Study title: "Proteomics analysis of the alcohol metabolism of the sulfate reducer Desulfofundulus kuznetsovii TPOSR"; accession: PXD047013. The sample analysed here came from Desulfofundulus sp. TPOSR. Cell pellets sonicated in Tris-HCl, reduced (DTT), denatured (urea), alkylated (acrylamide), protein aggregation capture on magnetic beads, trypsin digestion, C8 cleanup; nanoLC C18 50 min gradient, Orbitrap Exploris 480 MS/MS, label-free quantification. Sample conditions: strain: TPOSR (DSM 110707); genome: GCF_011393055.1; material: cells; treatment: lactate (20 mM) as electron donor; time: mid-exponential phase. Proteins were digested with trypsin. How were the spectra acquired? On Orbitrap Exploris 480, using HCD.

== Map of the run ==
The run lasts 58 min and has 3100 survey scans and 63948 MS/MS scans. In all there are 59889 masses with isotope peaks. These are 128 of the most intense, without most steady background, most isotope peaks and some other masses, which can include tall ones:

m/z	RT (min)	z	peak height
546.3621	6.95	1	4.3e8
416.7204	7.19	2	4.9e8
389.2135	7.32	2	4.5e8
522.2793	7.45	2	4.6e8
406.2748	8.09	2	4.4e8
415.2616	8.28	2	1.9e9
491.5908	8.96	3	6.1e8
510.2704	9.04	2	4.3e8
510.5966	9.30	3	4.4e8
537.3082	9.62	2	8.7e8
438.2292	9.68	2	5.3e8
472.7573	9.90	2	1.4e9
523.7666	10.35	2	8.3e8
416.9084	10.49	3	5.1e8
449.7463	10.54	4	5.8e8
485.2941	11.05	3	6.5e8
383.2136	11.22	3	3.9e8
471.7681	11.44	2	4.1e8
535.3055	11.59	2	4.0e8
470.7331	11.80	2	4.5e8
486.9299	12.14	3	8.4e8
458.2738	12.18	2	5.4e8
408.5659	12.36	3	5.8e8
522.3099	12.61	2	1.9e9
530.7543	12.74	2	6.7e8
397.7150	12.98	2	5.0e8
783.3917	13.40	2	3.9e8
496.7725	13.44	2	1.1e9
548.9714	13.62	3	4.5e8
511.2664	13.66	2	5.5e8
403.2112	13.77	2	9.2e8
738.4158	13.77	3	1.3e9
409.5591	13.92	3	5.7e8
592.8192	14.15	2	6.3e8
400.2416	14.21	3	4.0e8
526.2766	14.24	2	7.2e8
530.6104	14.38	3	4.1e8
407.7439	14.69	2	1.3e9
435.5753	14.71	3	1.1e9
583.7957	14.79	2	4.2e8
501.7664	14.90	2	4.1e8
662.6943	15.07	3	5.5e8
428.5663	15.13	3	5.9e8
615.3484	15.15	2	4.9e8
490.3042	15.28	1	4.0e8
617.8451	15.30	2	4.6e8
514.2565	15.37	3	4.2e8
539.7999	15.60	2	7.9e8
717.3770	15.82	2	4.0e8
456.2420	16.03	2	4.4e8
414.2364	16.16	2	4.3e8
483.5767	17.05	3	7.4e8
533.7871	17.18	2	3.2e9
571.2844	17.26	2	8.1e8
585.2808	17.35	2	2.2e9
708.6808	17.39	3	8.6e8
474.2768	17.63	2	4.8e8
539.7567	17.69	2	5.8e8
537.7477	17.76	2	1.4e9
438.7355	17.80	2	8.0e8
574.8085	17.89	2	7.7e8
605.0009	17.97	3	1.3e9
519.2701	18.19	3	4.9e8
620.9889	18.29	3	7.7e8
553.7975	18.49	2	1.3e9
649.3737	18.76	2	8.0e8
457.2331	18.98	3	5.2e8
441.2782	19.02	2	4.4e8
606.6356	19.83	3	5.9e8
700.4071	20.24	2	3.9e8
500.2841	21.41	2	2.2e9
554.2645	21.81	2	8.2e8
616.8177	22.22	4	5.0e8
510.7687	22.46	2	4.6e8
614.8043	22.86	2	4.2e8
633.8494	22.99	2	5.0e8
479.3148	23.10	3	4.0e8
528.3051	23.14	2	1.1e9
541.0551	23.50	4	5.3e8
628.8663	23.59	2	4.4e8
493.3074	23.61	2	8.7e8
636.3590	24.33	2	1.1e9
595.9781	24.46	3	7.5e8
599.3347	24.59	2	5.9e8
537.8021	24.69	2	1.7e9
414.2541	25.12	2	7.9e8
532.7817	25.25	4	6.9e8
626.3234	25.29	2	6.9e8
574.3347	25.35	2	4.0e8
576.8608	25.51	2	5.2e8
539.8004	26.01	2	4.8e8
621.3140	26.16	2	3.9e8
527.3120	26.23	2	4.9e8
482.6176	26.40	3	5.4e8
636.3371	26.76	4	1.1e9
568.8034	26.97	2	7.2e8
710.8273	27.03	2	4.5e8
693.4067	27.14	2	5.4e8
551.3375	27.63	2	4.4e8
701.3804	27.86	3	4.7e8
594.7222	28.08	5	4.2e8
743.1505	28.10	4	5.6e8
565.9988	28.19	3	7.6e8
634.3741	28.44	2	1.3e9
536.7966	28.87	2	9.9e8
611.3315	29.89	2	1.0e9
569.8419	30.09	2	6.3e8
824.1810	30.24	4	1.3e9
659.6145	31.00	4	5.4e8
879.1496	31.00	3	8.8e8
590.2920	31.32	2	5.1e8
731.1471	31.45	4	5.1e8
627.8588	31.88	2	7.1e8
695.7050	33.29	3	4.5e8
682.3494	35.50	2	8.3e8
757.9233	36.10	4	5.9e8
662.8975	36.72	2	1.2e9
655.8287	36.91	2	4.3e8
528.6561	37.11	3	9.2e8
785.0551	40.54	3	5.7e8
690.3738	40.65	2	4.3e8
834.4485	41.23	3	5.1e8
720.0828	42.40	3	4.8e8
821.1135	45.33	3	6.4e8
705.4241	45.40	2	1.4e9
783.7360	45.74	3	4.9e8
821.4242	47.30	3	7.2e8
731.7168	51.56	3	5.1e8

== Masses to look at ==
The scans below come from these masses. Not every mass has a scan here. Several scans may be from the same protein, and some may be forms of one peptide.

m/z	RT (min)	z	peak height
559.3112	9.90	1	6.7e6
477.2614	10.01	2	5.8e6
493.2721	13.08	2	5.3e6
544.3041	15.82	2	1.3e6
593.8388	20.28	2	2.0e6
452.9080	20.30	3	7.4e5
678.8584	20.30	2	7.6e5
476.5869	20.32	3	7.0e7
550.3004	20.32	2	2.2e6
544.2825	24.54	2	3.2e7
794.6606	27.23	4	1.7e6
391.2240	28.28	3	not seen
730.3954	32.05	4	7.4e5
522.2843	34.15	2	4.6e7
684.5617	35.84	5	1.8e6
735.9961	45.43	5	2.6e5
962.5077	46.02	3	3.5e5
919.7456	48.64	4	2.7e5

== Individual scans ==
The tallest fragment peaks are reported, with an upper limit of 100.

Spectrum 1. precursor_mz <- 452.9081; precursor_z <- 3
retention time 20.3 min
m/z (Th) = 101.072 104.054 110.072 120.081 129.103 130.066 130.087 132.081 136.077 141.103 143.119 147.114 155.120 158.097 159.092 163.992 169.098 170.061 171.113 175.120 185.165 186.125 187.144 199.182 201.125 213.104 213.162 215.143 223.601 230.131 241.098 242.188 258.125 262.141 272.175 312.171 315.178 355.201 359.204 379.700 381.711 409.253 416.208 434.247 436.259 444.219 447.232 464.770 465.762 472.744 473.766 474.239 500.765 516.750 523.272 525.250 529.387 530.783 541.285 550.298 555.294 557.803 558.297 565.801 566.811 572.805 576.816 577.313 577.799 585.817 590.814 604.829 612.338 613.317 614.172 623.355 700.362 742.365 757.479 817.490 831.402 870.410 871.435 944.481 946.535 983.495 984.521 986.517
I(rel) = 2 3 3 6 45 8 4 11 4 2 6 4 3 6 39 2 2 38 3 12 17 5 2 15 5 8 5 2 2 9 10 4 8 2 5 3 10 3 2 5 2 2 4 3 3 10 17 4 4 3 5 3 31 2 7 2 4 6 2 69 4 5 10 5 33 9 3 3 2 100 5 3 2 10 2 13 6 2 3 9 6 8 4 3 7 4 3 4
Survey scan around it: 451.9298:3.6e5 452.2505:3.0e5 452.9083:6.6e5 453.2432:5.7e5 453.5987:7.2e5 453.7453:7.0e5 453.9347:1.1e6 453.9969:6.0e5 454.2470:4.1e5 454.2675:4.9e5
Putative peptide: WAVIEENRSPR
Match confidence: 99%
Annotated peaks: 585.817 -> y10^2+, 550.298 -> y9^2+, 159.092 -> immonium W, 500.765 -> y8^2+, 185.165 -> VI-CO internal, 447.232 -> parent-NH3^3+, 175.120 -> y1, 444.219 -> y7^2+, 315.178 -> y5^2+, 230.131 -> a2, 870.410 -> y7-NH3, 258.125 -> b2, 143.119 -> AV-CO internal, 272.175 -> y2, 213.162 -> VI internal, 379.700 -> y6^2+, 983.495 -> y8-NH3, 171.113 -> AV internal, 577.313 -> y10-H2O^2+ 13C, 576.816 -> y10-H2O^2+, 541.285 -> y9-H2O^2+, 359.204 -> y3

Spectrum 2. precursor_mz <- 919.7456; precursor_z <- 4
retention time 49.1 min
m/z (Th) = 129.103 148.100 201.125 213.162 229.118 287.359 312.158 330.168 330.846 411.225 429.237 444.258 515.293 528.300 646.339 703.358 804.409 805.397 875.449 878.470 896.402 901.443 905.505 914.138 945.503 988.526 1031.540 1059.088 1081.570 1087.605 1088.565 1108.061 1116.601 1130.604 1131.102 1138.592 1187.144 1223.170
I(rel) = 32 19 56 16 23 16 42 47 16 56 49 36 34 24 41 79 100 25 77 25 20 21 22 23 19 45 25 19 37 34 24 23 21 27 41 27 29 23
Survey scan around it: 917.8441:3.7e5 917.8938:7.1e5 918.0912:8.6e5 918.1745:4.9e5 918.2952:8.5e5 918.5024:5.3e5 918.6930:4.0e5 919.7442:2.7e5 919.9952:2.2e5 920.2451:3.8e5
Putative peptide: DLTVVVEDQETQKLMKEKFDLVVLATGMAPATR
Match confidence: 90%
Annotated peaks: 804.409 -> y8, 703.358 -> y7, 875.449 -> y9, 411.225 -> b4-H2O, 201.125 -> a2, 429.237 -> b4, 330.168 -> b3, 988.526 -> y10, 312.158 -> b3-H2O, 646.339 -> y6, 444.258 -> y4, 515.293 -> y5, 1087.605 -> y11, 528.300 -> b5, 229.118 -> b2, 213.162 -> LV internal

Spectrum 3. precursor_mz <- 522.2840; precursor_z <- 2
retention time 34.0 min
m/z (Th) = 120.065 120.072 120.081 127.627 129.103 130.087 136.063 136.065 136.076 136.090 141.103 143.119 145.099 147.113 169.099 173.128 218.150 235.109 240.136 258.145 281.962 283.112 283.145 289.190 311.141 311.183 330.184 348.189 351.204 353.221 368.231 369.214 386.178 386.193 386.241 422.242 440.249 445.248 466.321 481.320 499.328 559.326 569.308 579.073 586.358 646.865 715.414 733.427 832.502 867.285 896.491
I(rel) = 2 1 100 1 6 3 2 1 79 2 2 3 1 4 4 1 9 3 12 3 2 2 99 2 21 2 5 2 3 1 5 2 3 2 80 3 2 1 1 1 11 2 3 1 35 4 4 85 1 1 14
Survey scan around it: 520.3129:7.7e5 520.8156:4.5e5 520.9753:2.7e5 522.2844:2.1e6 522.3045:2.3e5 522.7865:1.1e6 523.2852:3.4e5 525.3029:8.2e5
Putative peptide: FYFSLPAAK
Match confidence: 99%
Annotated peaks: 120.081 -> immonium F, 283.145 -> a2, 733.427 -> y7, 386.241 -> y4, 136.076 -> immonium Y, 586.358 -> y6, 311.141 -> b2, 896.491 -> y8, 240.136 -> PAA internal, 499.328 -> y5, 218.150 -> y2, 129.103 -> y1-H2O, 368.231 -> y4-H2O, 169.099 -> PA internal, 715.414 -> y7-H2O, 147.113 -> y1, 235.109 -> FS internal, 130.087 -> y1-NH3, 289.190 -> y3, 369.214 -> y4-NH3, 141.103 -> PA-CO internal, 353.221 -> LPAA internal, 445.248 -> FSLP internal

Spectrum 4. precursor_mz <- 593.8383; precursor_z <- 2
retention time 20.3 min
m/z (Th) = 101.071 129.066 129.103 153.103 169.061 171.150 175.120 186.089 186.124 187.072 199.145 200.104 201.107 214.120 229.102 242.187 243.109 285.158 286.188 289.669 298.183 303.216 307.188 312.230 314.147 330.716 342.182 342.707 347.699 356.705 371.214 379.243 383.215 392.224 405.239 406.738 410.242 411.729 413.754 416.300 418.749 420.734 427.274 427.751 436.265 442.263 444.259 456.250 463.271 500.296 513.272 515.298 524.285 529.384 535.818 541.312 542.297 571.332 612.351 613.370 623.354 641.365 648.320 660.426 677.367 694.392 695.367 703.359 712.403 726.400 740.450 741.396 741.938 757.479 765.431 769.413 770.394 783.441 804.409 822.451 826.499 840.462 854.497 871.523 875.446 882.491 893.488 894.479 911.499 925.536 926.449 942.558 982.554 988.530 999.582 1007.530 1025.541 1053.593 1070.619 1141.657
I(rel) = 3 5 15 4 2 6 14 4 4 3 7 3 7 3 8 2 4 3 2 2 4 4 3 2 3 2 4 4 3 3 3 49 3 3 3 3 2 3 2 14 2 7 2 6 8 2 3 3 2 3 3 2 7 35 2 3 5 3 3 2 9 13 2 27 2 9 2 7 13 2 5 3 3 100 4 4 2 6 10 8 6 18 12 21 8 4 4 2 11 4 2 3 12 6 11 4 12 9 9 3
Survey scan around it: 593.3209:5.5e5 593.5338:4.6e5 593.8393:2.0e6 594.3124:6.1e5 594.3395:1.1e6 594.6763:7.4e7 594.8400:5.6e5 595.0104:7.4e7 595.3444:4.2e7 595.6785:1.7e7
Relative to scan 2, this peptide measures about 2489.29 Da lighter. The peaks in common include scan 2's y4, y5, y7, y8, y9 and y10.
Putative peptide: VVLATGMAPATR
Match confidence: 90%
Annotated peaks: 840.462 -> b9, 175.120 -> y1, 911.499 -> b10, 804.409 -> y8, 822.451 -> b9-H2O, 875.446 -> y9, 199.145 -> b2, 703.359 -> y7, 988.530 -> y10, 171.150 -> a2, 893.488 -> b10-H2O, 444.259 -> y4, 312.230 -> b3, 515.298 -> y5

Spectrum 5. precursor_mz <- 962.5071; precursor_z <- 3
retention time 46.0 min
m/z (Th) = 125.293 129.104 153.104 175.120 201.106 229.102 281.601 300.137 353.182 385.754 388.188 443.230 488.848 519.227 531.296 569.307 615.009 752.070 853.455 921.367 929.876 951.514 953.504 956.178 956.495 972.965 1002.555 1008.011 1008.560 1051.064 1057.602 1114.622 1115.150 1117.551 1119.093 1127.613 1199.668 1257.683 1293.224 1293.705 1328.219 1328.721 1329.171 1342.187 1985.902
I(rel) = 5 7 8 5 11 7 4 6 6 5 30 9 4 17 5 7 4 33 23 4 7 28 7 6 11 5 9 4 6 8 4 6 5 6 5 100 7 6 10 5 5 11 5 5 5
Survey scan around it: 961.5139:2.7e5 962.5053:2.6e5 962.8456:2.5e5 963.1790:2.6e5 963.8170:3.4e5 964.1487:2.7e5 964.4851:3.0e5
Putative peptide: (pyro)-QYLMIPGPTPVPPSVVAAMSRPMIGHR
Match confidence: 90%
Annotated peaks: 1127.613 -> y22^2+, 388.188 -> b3, 951.514 -> y18^2+, 853.455 -> y16^2+, 519.227 -> b4, 956.495 -> parent-H2O^3+, 201.106 -> PM-CO internal, 229.102 -> PM internal, 953.504 -> y8, 353.182 -> PGPT internal, 1119.093 -> y22-NH3^2+, 175.120 -> y1

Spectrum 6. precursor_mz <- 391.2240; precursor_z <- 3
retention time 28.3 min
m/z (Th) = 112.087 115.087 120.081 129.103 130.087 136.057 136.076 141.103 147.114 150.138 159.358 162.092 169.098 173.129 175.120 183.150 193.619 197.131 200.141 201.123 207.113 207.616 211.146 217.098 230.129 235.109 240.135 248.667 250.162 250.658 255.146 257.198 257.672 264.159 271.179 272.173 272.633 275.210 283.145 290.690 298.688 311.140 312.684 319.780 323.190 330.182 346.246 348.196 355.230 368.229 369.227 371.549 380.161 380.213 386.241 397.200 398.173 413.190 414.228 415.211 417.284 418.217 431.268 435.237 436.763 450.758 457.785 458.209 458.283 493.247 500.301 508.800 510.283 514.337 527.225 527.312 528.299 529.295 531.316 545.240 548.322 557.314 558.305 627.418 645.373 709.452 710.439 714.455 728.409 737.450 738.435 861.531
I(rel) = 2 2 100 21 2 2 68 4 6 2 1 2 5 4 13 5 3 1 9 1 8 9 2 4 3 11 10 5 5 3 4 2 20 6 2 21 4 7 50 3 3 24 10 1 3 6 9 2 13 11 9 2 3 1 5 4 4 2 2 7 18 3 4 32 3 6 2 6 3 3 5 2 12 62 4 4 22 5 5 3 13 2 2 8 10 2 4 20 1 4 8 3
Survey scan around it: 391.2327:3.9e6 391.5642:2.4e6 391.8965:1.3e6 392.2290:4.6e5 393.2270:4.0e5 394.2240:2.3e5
Compared with scan 3, this peptide measures about 128.10 Da heavier. The peaks in common include that scan's b2 and y1. Moved by the same mass: scan 3's y2 to 346.246 (y3 here), y3 to 417.284 (y4 here), y4 to 514.337 (y5 here), y5 to 627.418 (y6 here), y6 to 714.455 (y7 here).
Putative peptide: FYFSLPAAKK
Match confidence: 99%
Annotated peaks: 120.081 -> immonium F, 136.076 -> immonium Y, 514.337 -> y5, 283.145 -> a2, 311.140 -> b2, 129.103 -> y1-H2O, 257.672 -> y5^2+, 714.455 -> y7, 417.284 -> y4, 235.109 -> FS internal, 368.229 -> PAAK internal, 240.135 -> PAA internal, 200.141 -> AK internal, 346.246 -> y3, 627.418 -> y6, 207.113 -> FS-CO internal, 275.210 -> y2, 147.114 -> y1, 458.209 -> b3, 330.182 -> FSL-H2O internal, 169.098 -> PA internal, 183.150 -> LP-CO internal, 173.129 -> SL-CO internal, 398.173 -> YFS internal, 431.268 -> y8^2+, 141.103 -> PA-CO internal, 217.098 -> FS-H2O internal, 380.161 -> YFS-H2O internal, 861.531 -> y8, 545.240 -> b4, 130.087 -> y1-NH3, 257.198 -> y2-H2O, 211.146 -> LP internal, 271.179 -> AAK internal, 348.196 -> FSL internal, 201.123 -> SL internal

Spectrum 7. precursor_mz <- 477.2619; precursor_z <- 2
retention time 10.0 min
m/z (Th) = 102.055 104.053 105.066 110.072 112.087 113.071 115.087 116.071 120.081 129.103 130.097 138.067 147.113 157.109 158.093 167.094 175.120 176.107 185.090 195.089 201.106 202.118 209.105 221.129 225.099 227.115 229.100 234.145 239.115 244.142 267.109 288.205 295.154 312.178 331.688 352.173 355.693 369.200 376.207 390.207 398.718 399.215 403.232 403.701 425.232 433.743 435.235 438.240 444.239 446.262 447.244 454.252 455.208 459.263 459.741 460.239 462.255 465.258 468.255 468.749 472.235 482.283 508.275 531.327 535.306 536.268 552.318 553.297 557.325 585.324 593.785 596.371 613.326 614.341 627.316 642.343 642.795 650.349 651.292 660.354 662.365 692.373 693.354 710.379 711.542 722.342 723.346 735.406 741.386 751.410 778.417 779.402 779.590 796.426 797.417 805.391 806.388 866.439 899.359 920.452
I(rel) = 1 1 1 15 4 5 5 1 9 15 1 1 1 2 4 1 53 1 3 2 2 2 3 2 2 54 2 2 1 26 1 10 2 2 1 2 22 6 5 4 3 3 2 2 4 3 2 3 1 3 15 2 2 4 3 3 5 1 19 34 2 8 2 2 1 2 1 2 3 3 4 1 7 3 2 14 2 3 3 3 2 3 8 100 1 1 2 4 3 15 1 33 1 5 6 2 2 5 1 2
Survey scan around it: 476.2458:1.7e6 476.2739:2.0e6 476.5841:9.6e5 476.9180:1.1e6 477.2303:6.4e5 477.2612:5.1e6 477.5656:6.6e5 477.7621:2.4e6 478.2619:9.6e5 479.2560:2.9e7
Putative peptide: SRPMIGHR
Match confidence: 99%
Annotated peaks: 710.379 -> y6, 227.115 -> b2-NH3, 175.120 -> y1, 468.749 -> parent-NH3^2+, 779.402 -> b7, 244.142 -> b2, 355.693 -> y6^2+, 468.255 -> parent-H2O^2+, 751.410 -> a7, 110.072 -> immonium H, 642.343 -> b6, 482.283 -> y4, 693.354 -> y6-NH3, 613.326 -> y5, 369.200 -> y3, 425.232 -> y7-NH3^2+, 158.093 -> y1-NH3, 112.087 -> immonium R-NH3, 390.207 -> b7^2+, 585.324 -> b5, 557.325 -> a5, 433.743 -> y7^2+, 352.173 -> y3-NH3, 201.106 -> PM-CO internal, 312.178 -> y2, 295.154 -> y2-NH3, 229.100 -> PM internal, 472.235 -> b4, 157.109 -> y1-H2O, 536.268 -> PMIGH internal, 195.089 -> GH internal, 455.208 -> b4-NH3, 104.053 -> immonium M, 465.258 -> y4-NH3, 444.239 -> a4, 167.094 -> GH-CO internal

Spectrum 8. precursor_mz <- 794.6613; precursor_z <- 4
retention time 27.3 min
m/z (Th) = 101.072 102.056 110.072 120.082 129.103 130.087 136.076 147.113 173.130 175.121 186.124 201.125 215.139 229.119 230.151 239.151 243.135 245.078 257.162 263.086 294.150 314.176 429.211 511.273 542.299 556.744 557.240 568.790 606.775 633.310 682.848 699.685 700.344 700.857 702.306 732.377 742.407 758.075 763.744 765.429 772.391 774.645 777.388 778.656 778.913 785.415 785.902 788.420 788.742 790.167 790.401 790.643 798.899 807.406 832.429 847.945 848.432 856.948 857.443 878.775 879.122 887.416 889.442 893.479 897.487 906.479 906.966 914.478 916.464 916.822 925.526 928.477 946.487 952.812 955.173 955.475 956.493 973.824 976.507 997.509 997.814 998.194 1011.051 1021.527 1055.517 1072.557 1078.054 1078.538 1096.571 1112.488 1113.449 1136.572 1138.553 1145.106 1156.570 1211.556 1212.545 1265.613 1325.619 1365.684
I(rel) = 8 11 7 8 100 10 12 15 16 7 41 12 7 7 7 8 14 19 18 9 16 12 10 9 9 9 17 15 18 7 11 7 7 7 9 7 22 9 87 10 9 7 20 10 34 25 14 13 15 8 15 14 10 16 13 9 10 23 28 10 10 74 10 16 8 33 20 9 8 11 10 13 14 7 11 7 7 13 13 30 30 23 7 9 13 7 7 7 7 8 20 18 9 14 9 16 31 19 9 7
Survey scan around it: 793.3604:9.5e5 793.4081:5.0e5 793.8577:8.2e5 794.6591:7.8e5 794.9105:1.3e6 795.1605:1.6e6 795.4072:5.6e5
Putative peptide: GKAGDITEDPATKDLTVVVEDQETQKLM(ox)K
Match confidence: 99%
Annotated peaks: 129.103 -> y1-H2O, 763.744 -> y20^3+, 887.416 -> b9, 186.124 -> b2, 778.913 -> parent-CH4SO^4+ 13C, 906.479 -> b18^2+, 997.509 -> y27^3+, 857.443 -> b17^2+ 13C, 856.948 -> b17^2+, 1265.613 -> y10, 245.078 -> ED internal, 1136.572 -> y9, 257.162 -> b3, 893.479 -> y7, 173.130 -> TV-CO internal, 807.406 -> b16^2+, 294.150 -> y2, 568.790 -> y9^2+, 790.401 -> parent-NH3^4+, 147.113 -> y1, 946.487 -> y16^2+, 1145.106 -> y20^2+, 1055.517 -> b11, 973.824 -> y26^3+, 832.429 -> y14^2+, 201.125 -> TV internal, 682.848 -> y11^2+, 102.056 -> immonium E, 848.432 -> b17-NH3^2+, 130.087 -> y1-NH3, 878.775 -> y23^3+, 798.899 -> b16-NH3^2+, 778.656 -> parent-CH4SO^4+, 429.211 -> b5, 542.299 -> b6, 1021.527 -> y8, 772.391 -> b8, 1138.553 -> b12-H2O, 847.945 -> b17-H2O^2+, 511.273 -> y8^2+, 1156.570 -> b12, 790.167 -> parent-H2O^4+, 101.072 -> immonium Q, 239.151 -> b3-H2O, 897.487 -> b18-H2O^2+, 916.464 -> y24^3+, 120.082 -> b3-H2O^2+, 229.119 -> DI internal, 230.151 -> y2-CH4SO, 1096.571 -> y19^2+, 215.139 -> IT internal, 700.344 -> b14^2+, 1078.054 -> b21^2+, 1365.684 -> y24-NH3^2+, 633.310 -> y10^2+, 732.377 -> y12^2+

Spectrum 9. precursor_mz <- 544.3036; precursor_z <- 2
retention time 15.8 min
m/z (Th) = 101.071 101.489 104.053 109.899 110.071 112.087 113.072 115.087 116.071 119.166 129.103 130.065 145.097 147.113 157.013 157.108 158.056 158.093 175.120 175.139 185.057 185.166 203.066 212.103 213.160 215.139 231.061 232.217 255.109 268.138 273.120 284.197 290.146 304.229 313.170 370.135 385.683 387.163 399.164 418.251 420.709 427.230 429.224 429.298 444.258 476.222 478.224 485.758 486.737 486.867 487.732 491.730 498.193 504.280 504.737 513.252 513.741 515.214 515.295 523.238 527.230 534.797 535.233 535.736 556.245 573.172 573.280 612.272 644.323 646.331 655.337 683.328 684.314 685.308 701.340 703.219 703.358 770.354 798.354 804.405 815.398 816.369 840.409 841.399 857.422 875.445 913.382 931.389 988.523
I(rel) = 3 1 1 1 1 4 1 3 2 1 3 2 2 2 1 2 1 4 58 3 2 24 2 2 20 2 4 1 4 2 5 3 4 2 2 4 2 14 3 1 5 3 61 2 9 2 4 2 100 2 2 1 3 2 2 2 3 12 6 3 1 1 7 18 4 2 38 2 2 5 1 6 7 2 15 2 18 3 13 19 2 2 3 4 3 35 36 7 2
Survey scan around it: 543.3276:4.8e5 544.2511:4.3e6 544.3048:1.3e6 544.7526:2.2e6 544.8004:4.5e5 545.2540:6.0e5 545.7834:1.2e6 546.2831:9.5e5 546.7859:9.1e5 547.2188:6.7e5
Against scan 4, the neutral mass is about 99.07 Da lighter. Shared peaks include scan 4's y1, y4, y5, y7, y8, y9 and y10. Moved by the same mass: scan 4's b3 to 213.160 (b2 here).
Putative peptide: VLATGMAPATR
Match confidence: 99%
Annotated peaks: 429.224 -> y9-H2O^2+, 175.120 -> y1, 875.445 -> y9, 185.166 -> a2, 213.160 -> b2, 804.405 -> y8, 703.358 -> y7, 444.258 -> y4, 515.295 -> y5, 646.331 -> y6, 112.087 -> immonium R-NH3, 158.093 -> y1-NH3, 284.197 -> b3, 427.230 -> y4-NH3, 485.758 -> y10-H2O^2+, 157.108 -> y1-H2O, 988.523 -> y10, 104.053 -> immonium M

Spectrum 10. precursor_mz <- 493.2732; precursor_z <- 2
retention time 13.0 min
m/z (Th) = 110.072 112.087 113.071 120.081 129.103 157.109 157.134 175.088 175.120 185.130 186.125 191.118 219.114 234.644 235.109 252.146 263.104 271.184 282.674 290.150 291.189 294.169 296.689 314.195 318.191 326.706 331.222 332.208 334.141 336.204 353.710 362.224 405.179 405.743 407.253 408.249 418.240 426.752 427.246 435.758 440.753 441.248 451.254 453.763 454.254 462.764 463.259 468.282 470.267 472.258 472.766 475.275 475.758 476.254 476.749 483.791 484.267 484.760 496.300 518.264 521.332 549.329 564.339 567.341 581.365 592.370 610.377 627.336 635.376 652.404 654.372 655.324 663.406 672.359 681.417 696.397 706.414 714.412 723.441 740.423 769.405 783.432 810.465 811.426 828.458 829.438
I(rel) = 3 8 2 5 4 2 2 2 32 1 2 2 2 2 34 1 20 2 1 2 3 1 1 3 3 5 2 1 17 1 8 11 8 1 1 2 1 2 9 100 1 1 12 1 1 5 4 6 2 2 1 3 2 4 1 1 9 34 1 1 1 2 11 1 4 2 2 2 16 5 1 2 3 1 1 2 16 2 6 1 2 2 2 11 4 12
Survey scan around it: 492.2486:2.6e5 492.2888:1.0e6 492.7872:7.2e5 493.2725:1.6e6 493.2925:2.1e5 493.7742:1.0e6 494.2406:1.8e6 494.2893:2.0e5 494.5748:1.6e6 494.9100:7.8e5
Putative peptide: DFAALHRR
Match confidence: 99%
Annotated peaks: 435.758 -> y7^2+, 235.109 -> a2, 484.760 -> parent-NH3^2+, 175.120 -> y1, 263.104 -> b2, 334.141 -> b3, 635.376 -> y5-NH3, 706.414 -> y6-NH3, 451.254 -> y3-NH3, 811.426 -> b7, 564.339 -> y4-NH3, 362.224 -> y6^2+, 427.246 -> y7-NH3^2+, 484.267 -> parent-H2O^2+, 353.710 -> y6-NH3^2+, 405.179 -> b4, 112.087 -> immonium R-NH3, 468.282 -> y3, 723.441 -> y6, 120.081 -> immonium F, 652.404 -> y5, 326.706 -> y5^2+, 581.365 -> y4, 110.072 -> immonium H, 291.189 -> y4^2+, 318.191 -> y5-NH3^2+, 314.195 -> y2-NH3, 157.109 -> y1-H2O, 783.432 -> a7, 219.114 -> FA internal, 157.134 -> AL-CO internal, 191.118 -> FA-CO internal, 290.150 -> FAA internal, 331.222 -> y2, 655.324 -> b6, 294.169 -> HR internal, 518.264 -> b5, 282.674 -> y4-NH3^2+, 185.130 -> AL internal, 407.253 -> LHR internal

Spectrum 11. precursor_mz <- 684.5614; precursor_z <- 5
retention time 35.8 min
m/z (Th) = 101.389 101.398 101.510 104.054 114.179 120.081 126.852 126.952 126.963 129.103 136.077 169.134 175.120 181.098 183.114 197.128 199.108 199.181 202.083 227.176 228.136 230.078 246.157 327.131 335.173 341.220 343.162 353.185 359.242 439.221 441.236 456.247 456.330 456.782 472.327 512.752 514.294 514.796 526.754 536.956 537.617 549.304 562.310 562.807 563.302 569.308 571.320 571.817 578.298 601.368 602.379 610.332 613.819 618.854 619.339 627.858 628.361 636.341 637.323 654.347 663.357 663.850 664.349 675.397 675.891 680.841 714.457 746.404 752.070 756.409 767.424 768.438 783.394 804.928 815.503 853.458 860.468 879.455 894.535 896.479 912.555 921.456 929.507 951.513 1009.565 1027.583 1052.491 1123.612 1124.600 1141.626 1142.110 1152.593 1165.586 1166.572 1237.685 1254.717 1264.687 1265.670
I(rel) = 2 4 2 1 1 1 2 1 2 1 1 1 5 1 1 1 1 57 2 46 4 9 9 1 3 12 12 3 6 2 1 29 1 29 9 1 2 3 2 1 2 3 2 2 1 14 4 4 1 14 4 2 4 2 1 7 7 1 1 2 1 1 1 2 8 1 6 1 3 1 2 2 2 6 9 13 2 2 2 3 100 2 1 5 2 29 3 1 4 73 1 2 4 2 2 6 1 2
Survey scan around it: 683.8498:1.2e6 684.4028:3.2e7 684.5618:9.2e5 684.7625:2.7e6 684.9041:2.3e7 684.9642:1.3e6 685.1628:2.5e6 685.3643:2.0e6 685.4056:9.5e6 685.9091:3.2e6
Against scan 5, this peptide measures about 533.27 Da heavier. The peaks in common include that scan's y1, y16^2+ and y18^2+. Shifted by that mass: that scan's b3 to 921.456 (b7 here), b4 to 1052.491 (b8 here).
Putative peptide: MQEKQYLMIPGPTPVPPSVVAAMSRPMIGHR
Match confidence: 90%
Annotated peaks: 569.308 -> y16^3+, 853.458 -> y16^2+, 804.928 -> y15^2+, 175.120 -> y1, 951.513 -> y18^2+, 1165.586 -> b9, 613.819 -> y11^2+, 752.070 -> y22^3+, 1052.491 -> b8, 921.456 -> b7, 654.347 -> y12-H2O^2+, 526.754 -> b8^2+, 756.409 -> y14^2+, 536.956 -> y15^3+, 663.357 -> y12^2+, 104.054 -> immonium M, 136.077 -> immonium Y, 1123.612 -> b21-H2O^2+, 578.298 -> y10^2+
Likely co-fragmented peptide: ILNDPTLELLAR/2 at m/z 684.40, with 227.176 -> b2, 246.157 -> y2, 341.220 -> b3, 359.242 -> y3, 456.247 -> b4, 472.327 -> y4, 601.368 -> y5, 714.457 -> y6, 815.503 -> y7, 896.479 -> b8, 912.555 -> y8, 1009.565 -> b9, 1027.583 -> y9, 1141.626 -> y10, 1254.717 -> y11

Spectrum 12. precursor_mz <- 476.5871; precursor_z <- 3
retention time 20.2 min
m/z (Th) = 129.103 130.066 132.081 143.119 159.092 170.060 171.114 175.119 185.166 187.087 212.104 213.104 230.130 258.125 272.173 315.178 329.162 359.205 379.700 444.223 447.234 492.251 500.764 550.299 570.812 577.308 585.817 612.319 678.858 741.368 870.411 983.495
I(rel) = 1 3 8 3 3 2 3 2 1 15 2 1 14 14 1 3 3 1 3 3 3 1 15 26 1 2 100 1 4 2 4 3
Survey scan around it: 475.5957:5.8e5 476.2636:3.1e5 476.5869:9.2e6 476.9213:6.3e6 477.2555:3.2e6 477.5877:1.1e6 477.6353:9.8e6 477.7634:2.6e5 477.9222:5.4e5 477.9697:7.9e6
Compared with scan 1, this peptide measures about 71.04 Da heavier. The two peak together, so the shorter may have broken off the longer in the ion source. The peaks in common include scan 1's y2, y3, y5^2+, y6^2+, y7^2+, y8^2+, y9^2+ and y10^2+. Moved by the same mass: that scan's b2 to 329.162 (b3 here).
Putative peptide: AWAVIEENRSPR
Match confidence: 99%
Annotated peaks: 585.817 -> y10^2+, 550.299 -> y9^2+, 500.764 -> y8^2+, 230.130 -> a2, 258.125 -> b2, 678.858 -> y11^2+, 870.411 -> y7-NH3, 329.162 -> b3, 143.119 -> AV-CO internal, 315.178 -> y5^2+, 983.495 -> y8-NH3, 159.092 -> immonium W, 444.223 -> y7^2+, 379.700 -> y6^2+, 171.114 -> AV internal, 741.368 -> y6-NH3, 175.119 -> y1, 577.308 -> y10-NH3^2+, 612.319 -> y5-NH3, 359.205 -> y3, 272.173 -> y2, 492.251 -> y8-NH3^2+

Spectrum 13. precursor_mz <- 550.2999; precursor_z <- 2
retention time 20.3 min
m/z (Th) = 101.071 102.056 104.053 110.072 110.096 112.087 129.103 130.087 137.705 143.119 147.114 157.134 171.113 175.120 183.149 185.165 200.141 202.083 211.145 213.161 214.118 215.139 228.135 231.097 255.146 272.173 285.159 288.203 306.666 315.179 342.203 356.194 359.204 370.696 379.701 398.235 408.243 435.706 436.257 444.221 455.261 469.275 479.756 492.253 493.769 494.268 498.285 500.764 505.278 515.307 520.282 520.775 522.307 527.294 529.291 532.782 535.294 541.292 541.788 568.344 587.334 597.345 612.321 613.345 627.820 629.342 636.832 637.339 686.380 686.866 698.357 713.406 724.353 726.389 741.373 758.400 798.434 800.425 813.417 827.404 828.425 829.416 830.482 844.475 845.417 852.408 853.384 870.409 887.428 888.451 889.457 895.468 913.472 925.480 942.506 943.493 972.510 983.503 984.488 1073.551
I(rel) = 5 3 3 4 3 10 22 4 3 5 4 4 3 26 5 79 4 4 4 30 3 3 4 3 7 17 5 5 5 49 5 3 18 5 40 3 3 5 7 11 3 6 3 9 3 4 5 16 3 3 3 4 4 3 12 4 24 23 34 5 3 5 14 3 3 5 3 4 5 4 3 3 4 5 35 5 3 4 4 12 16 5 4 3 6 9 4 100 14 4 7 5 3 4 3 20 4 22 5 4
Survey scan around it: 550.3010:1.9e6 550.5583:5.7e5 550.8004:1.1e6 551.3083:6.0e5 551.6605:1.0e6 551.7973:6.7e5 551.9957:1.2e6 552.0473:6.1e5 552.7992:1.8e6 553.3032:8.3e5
Compared with scan 1, the neutral mass is about 257.12 Da lighter. The two peak together, so the shorter may have broken off the longer in the ion source. The peaks in common include that scan's y1, y2, y3, y5^2+, y6^2+, y7^2+ and y8^2+.
Putative peptide: VIEENRSPR
Match confidence: 99%
Annotated peaks: 870.409 -> y7-NH3, 185.165 -> a2, 315.179 -> y5^2+, 379.701 -> y6^2+, 741.373 -> y6-NH3, 541.788 -> parent-NH3^2+, 213.161 -> b2, 175.120 -> y1, 541.292 -> parent-H2O^2+, 983.503 -> y8-NH3, 359.204 -> y3, 272.173 -> y2, 828.425 -> b7, 500.764 -> y8^2+, 612.321 -> y5-NH3, 887.428 -> y7, 444.221 -> y7^2+, 112.087 -> immonium R-NH3, 492.253 -> y8-NH3^2+, 255.146 -> y2-NH3, 758.400 -> y6, 498.285 -> y4-NH3, 435.706 -> y7-NH3^2+, 370.696 -> y6-H2O^2+, 306.666 -> y5-NH3^2+, 342.203 -> b3, 925.480 -> b8, 800.425 -> a7, 102.056 -> immonium E, 515.307 -> y4

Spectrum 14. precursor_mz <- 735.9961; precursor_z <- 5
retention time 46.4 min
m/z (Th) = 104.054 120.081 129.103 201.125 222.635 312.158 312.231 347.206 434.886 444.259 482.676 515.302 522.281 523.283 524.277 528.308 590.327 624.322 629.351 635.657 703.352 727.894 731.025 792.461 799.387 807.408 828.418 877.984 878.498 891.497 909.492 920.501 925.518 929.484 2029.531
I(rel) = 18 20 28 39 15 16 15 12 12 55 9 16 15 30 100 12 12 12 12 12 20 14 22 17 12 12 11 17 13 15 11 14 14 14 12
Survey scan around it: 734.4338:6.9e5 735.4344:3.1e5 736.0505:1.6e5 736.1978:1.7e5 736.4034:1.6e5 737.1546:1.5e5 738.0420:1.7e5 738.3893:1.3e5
Same neutral mass as scan 2, at another charge, but 3 min earlier. Recurring here: that scan's b5, y4, y5 and y7.
Putative peptide: DLTVVVEDQETQKLMKEKFDLVVLATGMAPATR
Match confidence: 60%
Annotated peaks: 444.259 -> y4, 201.125 -> a2, 703.352 -> y7, 120.081 -> immonium F, 104.054 -> immonium M, 312.158 -> b3-H2O, 515.302 -> y5, 222.635 -> y4^2+, 312.231 -> LVV internal, 920.501 -> b16-H2O^2+, 929.484 -> b16^2+, 347.206 -> y3, 528.308 -> b5

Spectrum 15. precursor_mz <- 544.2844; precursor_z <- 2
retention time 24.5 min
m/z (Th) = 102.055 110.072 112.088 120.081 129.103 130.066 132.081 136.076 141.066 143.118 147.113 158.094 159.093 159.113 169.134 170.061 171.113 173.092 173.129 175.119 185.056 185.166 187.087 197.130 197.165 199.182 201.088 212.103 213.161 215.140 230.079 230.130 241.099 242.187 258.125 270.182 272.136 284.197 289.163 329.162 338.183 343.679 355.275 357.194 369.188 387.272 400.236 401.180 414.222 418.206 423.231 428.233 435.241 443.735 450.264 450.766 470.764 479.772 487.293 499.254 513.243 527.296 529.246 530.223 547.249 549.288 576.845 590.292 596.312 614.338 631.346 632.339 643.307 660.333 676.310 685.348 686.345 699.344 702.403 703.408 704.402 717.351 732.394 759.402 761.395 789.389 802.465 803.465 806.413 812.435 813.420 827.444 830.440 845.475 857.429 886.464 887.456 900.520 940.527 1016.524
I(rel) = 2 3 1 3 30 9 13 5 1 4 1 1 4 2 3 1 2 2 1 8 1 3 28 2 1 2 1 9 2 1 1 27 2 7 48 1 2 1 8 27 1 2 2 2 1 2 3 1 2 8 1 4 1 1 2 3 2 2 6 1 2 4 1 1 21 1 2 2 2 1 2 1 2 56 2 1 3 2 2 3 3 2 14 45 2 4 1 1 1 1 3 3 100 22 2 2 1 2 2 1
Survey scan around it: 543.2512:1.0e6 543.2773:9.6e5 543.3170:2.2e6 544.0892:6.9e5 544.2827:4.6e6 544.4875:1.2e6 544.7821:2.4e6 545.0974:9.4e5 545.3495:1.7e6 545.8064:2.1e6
Against scan 12, this peptide measures about 340.19 Da lighter. The peaks in common include that scan's b2, b3 and y1.
Putative peptide: AWAVIEENR
Match confidence: 99%
Annotated peaks: 830.440 -> y7, 660.333 -> y5, 258.125 -> b2, 759.402 -> y6, 230.130 -> a2, 329.162 -> b3, 547.249 -> y4, 289.163 -> y2, 418.206 -> y3, 175.119 -> y1, 143.118 -> AV-CO internal, 159.093 -> immonium W, 428.233 -> b4, 400.236 -> a4, 185.166 -> VI-CO internal, 813.420 -> y7-NH3, 171.113 -> AV internal, 643.307 -> y5-NH3, 272.136 -> y2-NH3, 102.055 -> immonium E, 213.161 -> VI internal, 357.194 -> WAV internal, 530.223 -> y4-NH3, 401.180 -> y3-NH3, 284.197 -> AVI internal, 158.094 -> y1-NH3, 112.088 -> immonium R-NH3, 812.435 -> y7-H2O, 1016.524 -> y8

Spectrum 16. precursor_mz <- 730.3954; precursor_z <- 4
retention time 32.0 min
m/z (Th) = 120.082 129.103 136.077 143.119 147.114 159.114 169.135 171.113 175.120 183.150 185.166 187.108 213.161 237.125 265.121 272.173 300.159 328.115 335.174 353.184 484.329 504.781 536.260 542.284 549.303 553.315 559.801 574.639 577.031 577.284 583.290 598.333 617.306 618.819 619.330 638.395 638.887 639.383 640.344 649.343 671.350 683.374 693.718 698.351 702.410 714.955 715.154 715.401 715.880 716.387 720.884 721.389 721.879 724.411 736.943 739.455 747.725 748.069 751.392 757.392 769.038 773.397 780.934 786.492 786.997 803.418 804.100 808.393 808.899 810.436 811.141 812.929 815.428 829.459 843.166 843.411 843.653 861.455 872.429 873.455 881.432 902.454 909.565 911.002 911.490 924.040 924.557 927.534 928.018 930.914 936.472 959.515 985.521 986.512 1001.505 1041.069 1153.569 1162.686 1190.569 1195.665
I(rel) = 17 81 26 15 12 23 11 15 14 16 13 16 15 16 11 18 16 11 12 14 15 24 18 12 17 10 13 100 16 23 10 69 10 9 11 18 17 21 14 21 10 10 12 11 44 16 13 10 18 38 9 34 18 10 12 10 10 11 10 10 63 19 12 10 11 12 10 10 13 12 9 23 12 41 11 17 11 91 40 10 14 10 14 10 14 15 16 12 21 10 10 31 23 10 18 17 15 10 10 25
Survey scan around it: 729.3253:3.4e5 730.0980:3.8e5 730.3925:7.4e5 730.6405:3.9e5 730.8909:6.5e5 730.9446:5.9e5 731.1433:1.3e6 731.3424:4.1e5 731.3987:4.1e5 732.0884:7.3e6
Putative peptide: QYLMIPGPTPVPPSVVAAMSRPM(ox)IGHR
Match confidence: 50%
Not ruled out: QYLMIPGPTPVPPSVVAAM(ox)SRPMIGHR (prob. 40%)
Annotated peaks, assuming the first: 574.639 -> y16^3+, 861.455 -> y16^2+, 829.459 -> y16-CH4SO^2+, 959.515 -> y18^2+, 136.077 -> immonium Y, 577.284 -> y10-H2O^2+, 812.929 -> y15^2+, 649.343 -> b5, 1001.505 -> b9, 536.260 -> b4, 549.303 -> PGPTPV internal, 1153.569 -> y10-H2O, 353.184 -> PGPT internal, 175.120 -> y1, 803.418 -> b7, 780.934 -> y15-CH4SO^2+, 542.284 -> y15^3+, 671.350 -> y12^2+, 911.002 -> y17^2+, 757.392 -> y22^3+, 720.884 -> y13^2+

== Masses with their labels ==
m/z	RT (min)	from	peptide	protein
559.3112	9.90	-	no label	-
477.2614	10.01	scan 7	SRPMIGHR	Aspartate aminotransferase (A0A1M6LFM0)
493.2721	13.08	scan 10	DFAALHRR	Aspartate aminotransferase (A0A1M6LFM0)
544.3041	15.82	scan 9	VLATGMAPATR	Quinone-modifying oxidoreductase subunit QmoA (A0A1M6L541)
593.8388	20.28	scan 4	VVLATGMAPATR	Quinone-modifying oxidoreductase subunit QmoA (A0A1M6L541)
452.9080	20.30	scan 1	WAVIEENRSPR	Aspartate aminotransferase (A0A1M6LFM0)
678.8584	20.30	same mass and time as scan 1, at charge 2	WAVIEENRSPR	Aspartate aminotransferase (A0A1M6LFM0)
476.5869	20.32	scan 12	AWAVIEENRSPR	Aspartate aminotransferase (A0A1M6LFM0)
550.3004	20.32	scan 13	VIEENRSPR	Aspartate aminotransferase (A0A1M6LFM0)
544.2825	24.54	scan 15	AWAVIEENR	Aspartate aminotransferase (A0A1M6LFM0)
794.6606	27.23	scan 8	GKAGDITEDPATKDLTVVVEDQETQKLM(ox)K	Quinone-modifying oxidoreductase subunit QmoA (A0A1M6L541)
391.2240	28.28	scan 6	FYFSLPAAKK	Aspartate aminotransferase (A0A1M6LFM0)
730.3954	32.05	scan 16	QYLMIPGPTPVPPSVVAAMSRPM(ox)IGHR (site uncertain)	Aspartate aminotransferase (A0A1M6LFM0)
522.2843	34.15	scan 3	FYFSLPAAK	Aspartate aminotransferase (A0A1M6LFM0)
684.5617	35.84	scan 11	MQEKQYLMIPGPTPVPPSVVAAMSRPMIGHR	Aspartate aminotransferase (A0A1M6LFM0)
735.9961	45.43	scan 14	DLTVVVEDQETQKLMKEKFDLVVLATGMAPATR (uncertain)	Quinone-modifying oxidoreductase subunit QmoA (A0A1M6L541), if the peptide is right
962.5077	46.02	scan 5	(pyro)-QYLMIPGPTPVPPSVVAAMSRPMIGHR	Aspartate aminotransferase (A0A1M6LFM0)
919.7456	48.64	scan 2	DLTVVVEDQETQKLMKEKFDLVVLATGMAPATR	Quinone-modifying oxidoreductase subunit QmoA (A0A1M6L541)

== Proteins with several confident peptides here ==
- Scans 1, 3, 5, 6, 7, 10, 11, 12, 13, 15 and 16: 10 peptides of Aspartate aminotransferase (SAMN02745219_03141, A0A1M6LFM0, Desulfofundulus thermosubterraneus). These scans cover residues 1-31, 34-41 and 208-229 of its 383 residues.
- Scans 2, 4, 8 and 9: 4 peptides of Quinone-modifying oxidoreductase subunit QmoA (SAMN02745219_03059, A0A1M6L541, Desulfofundulus thermosubterraneus). These scans cover residues 312-357 of its 413 residues. Scan 14 may belong here too.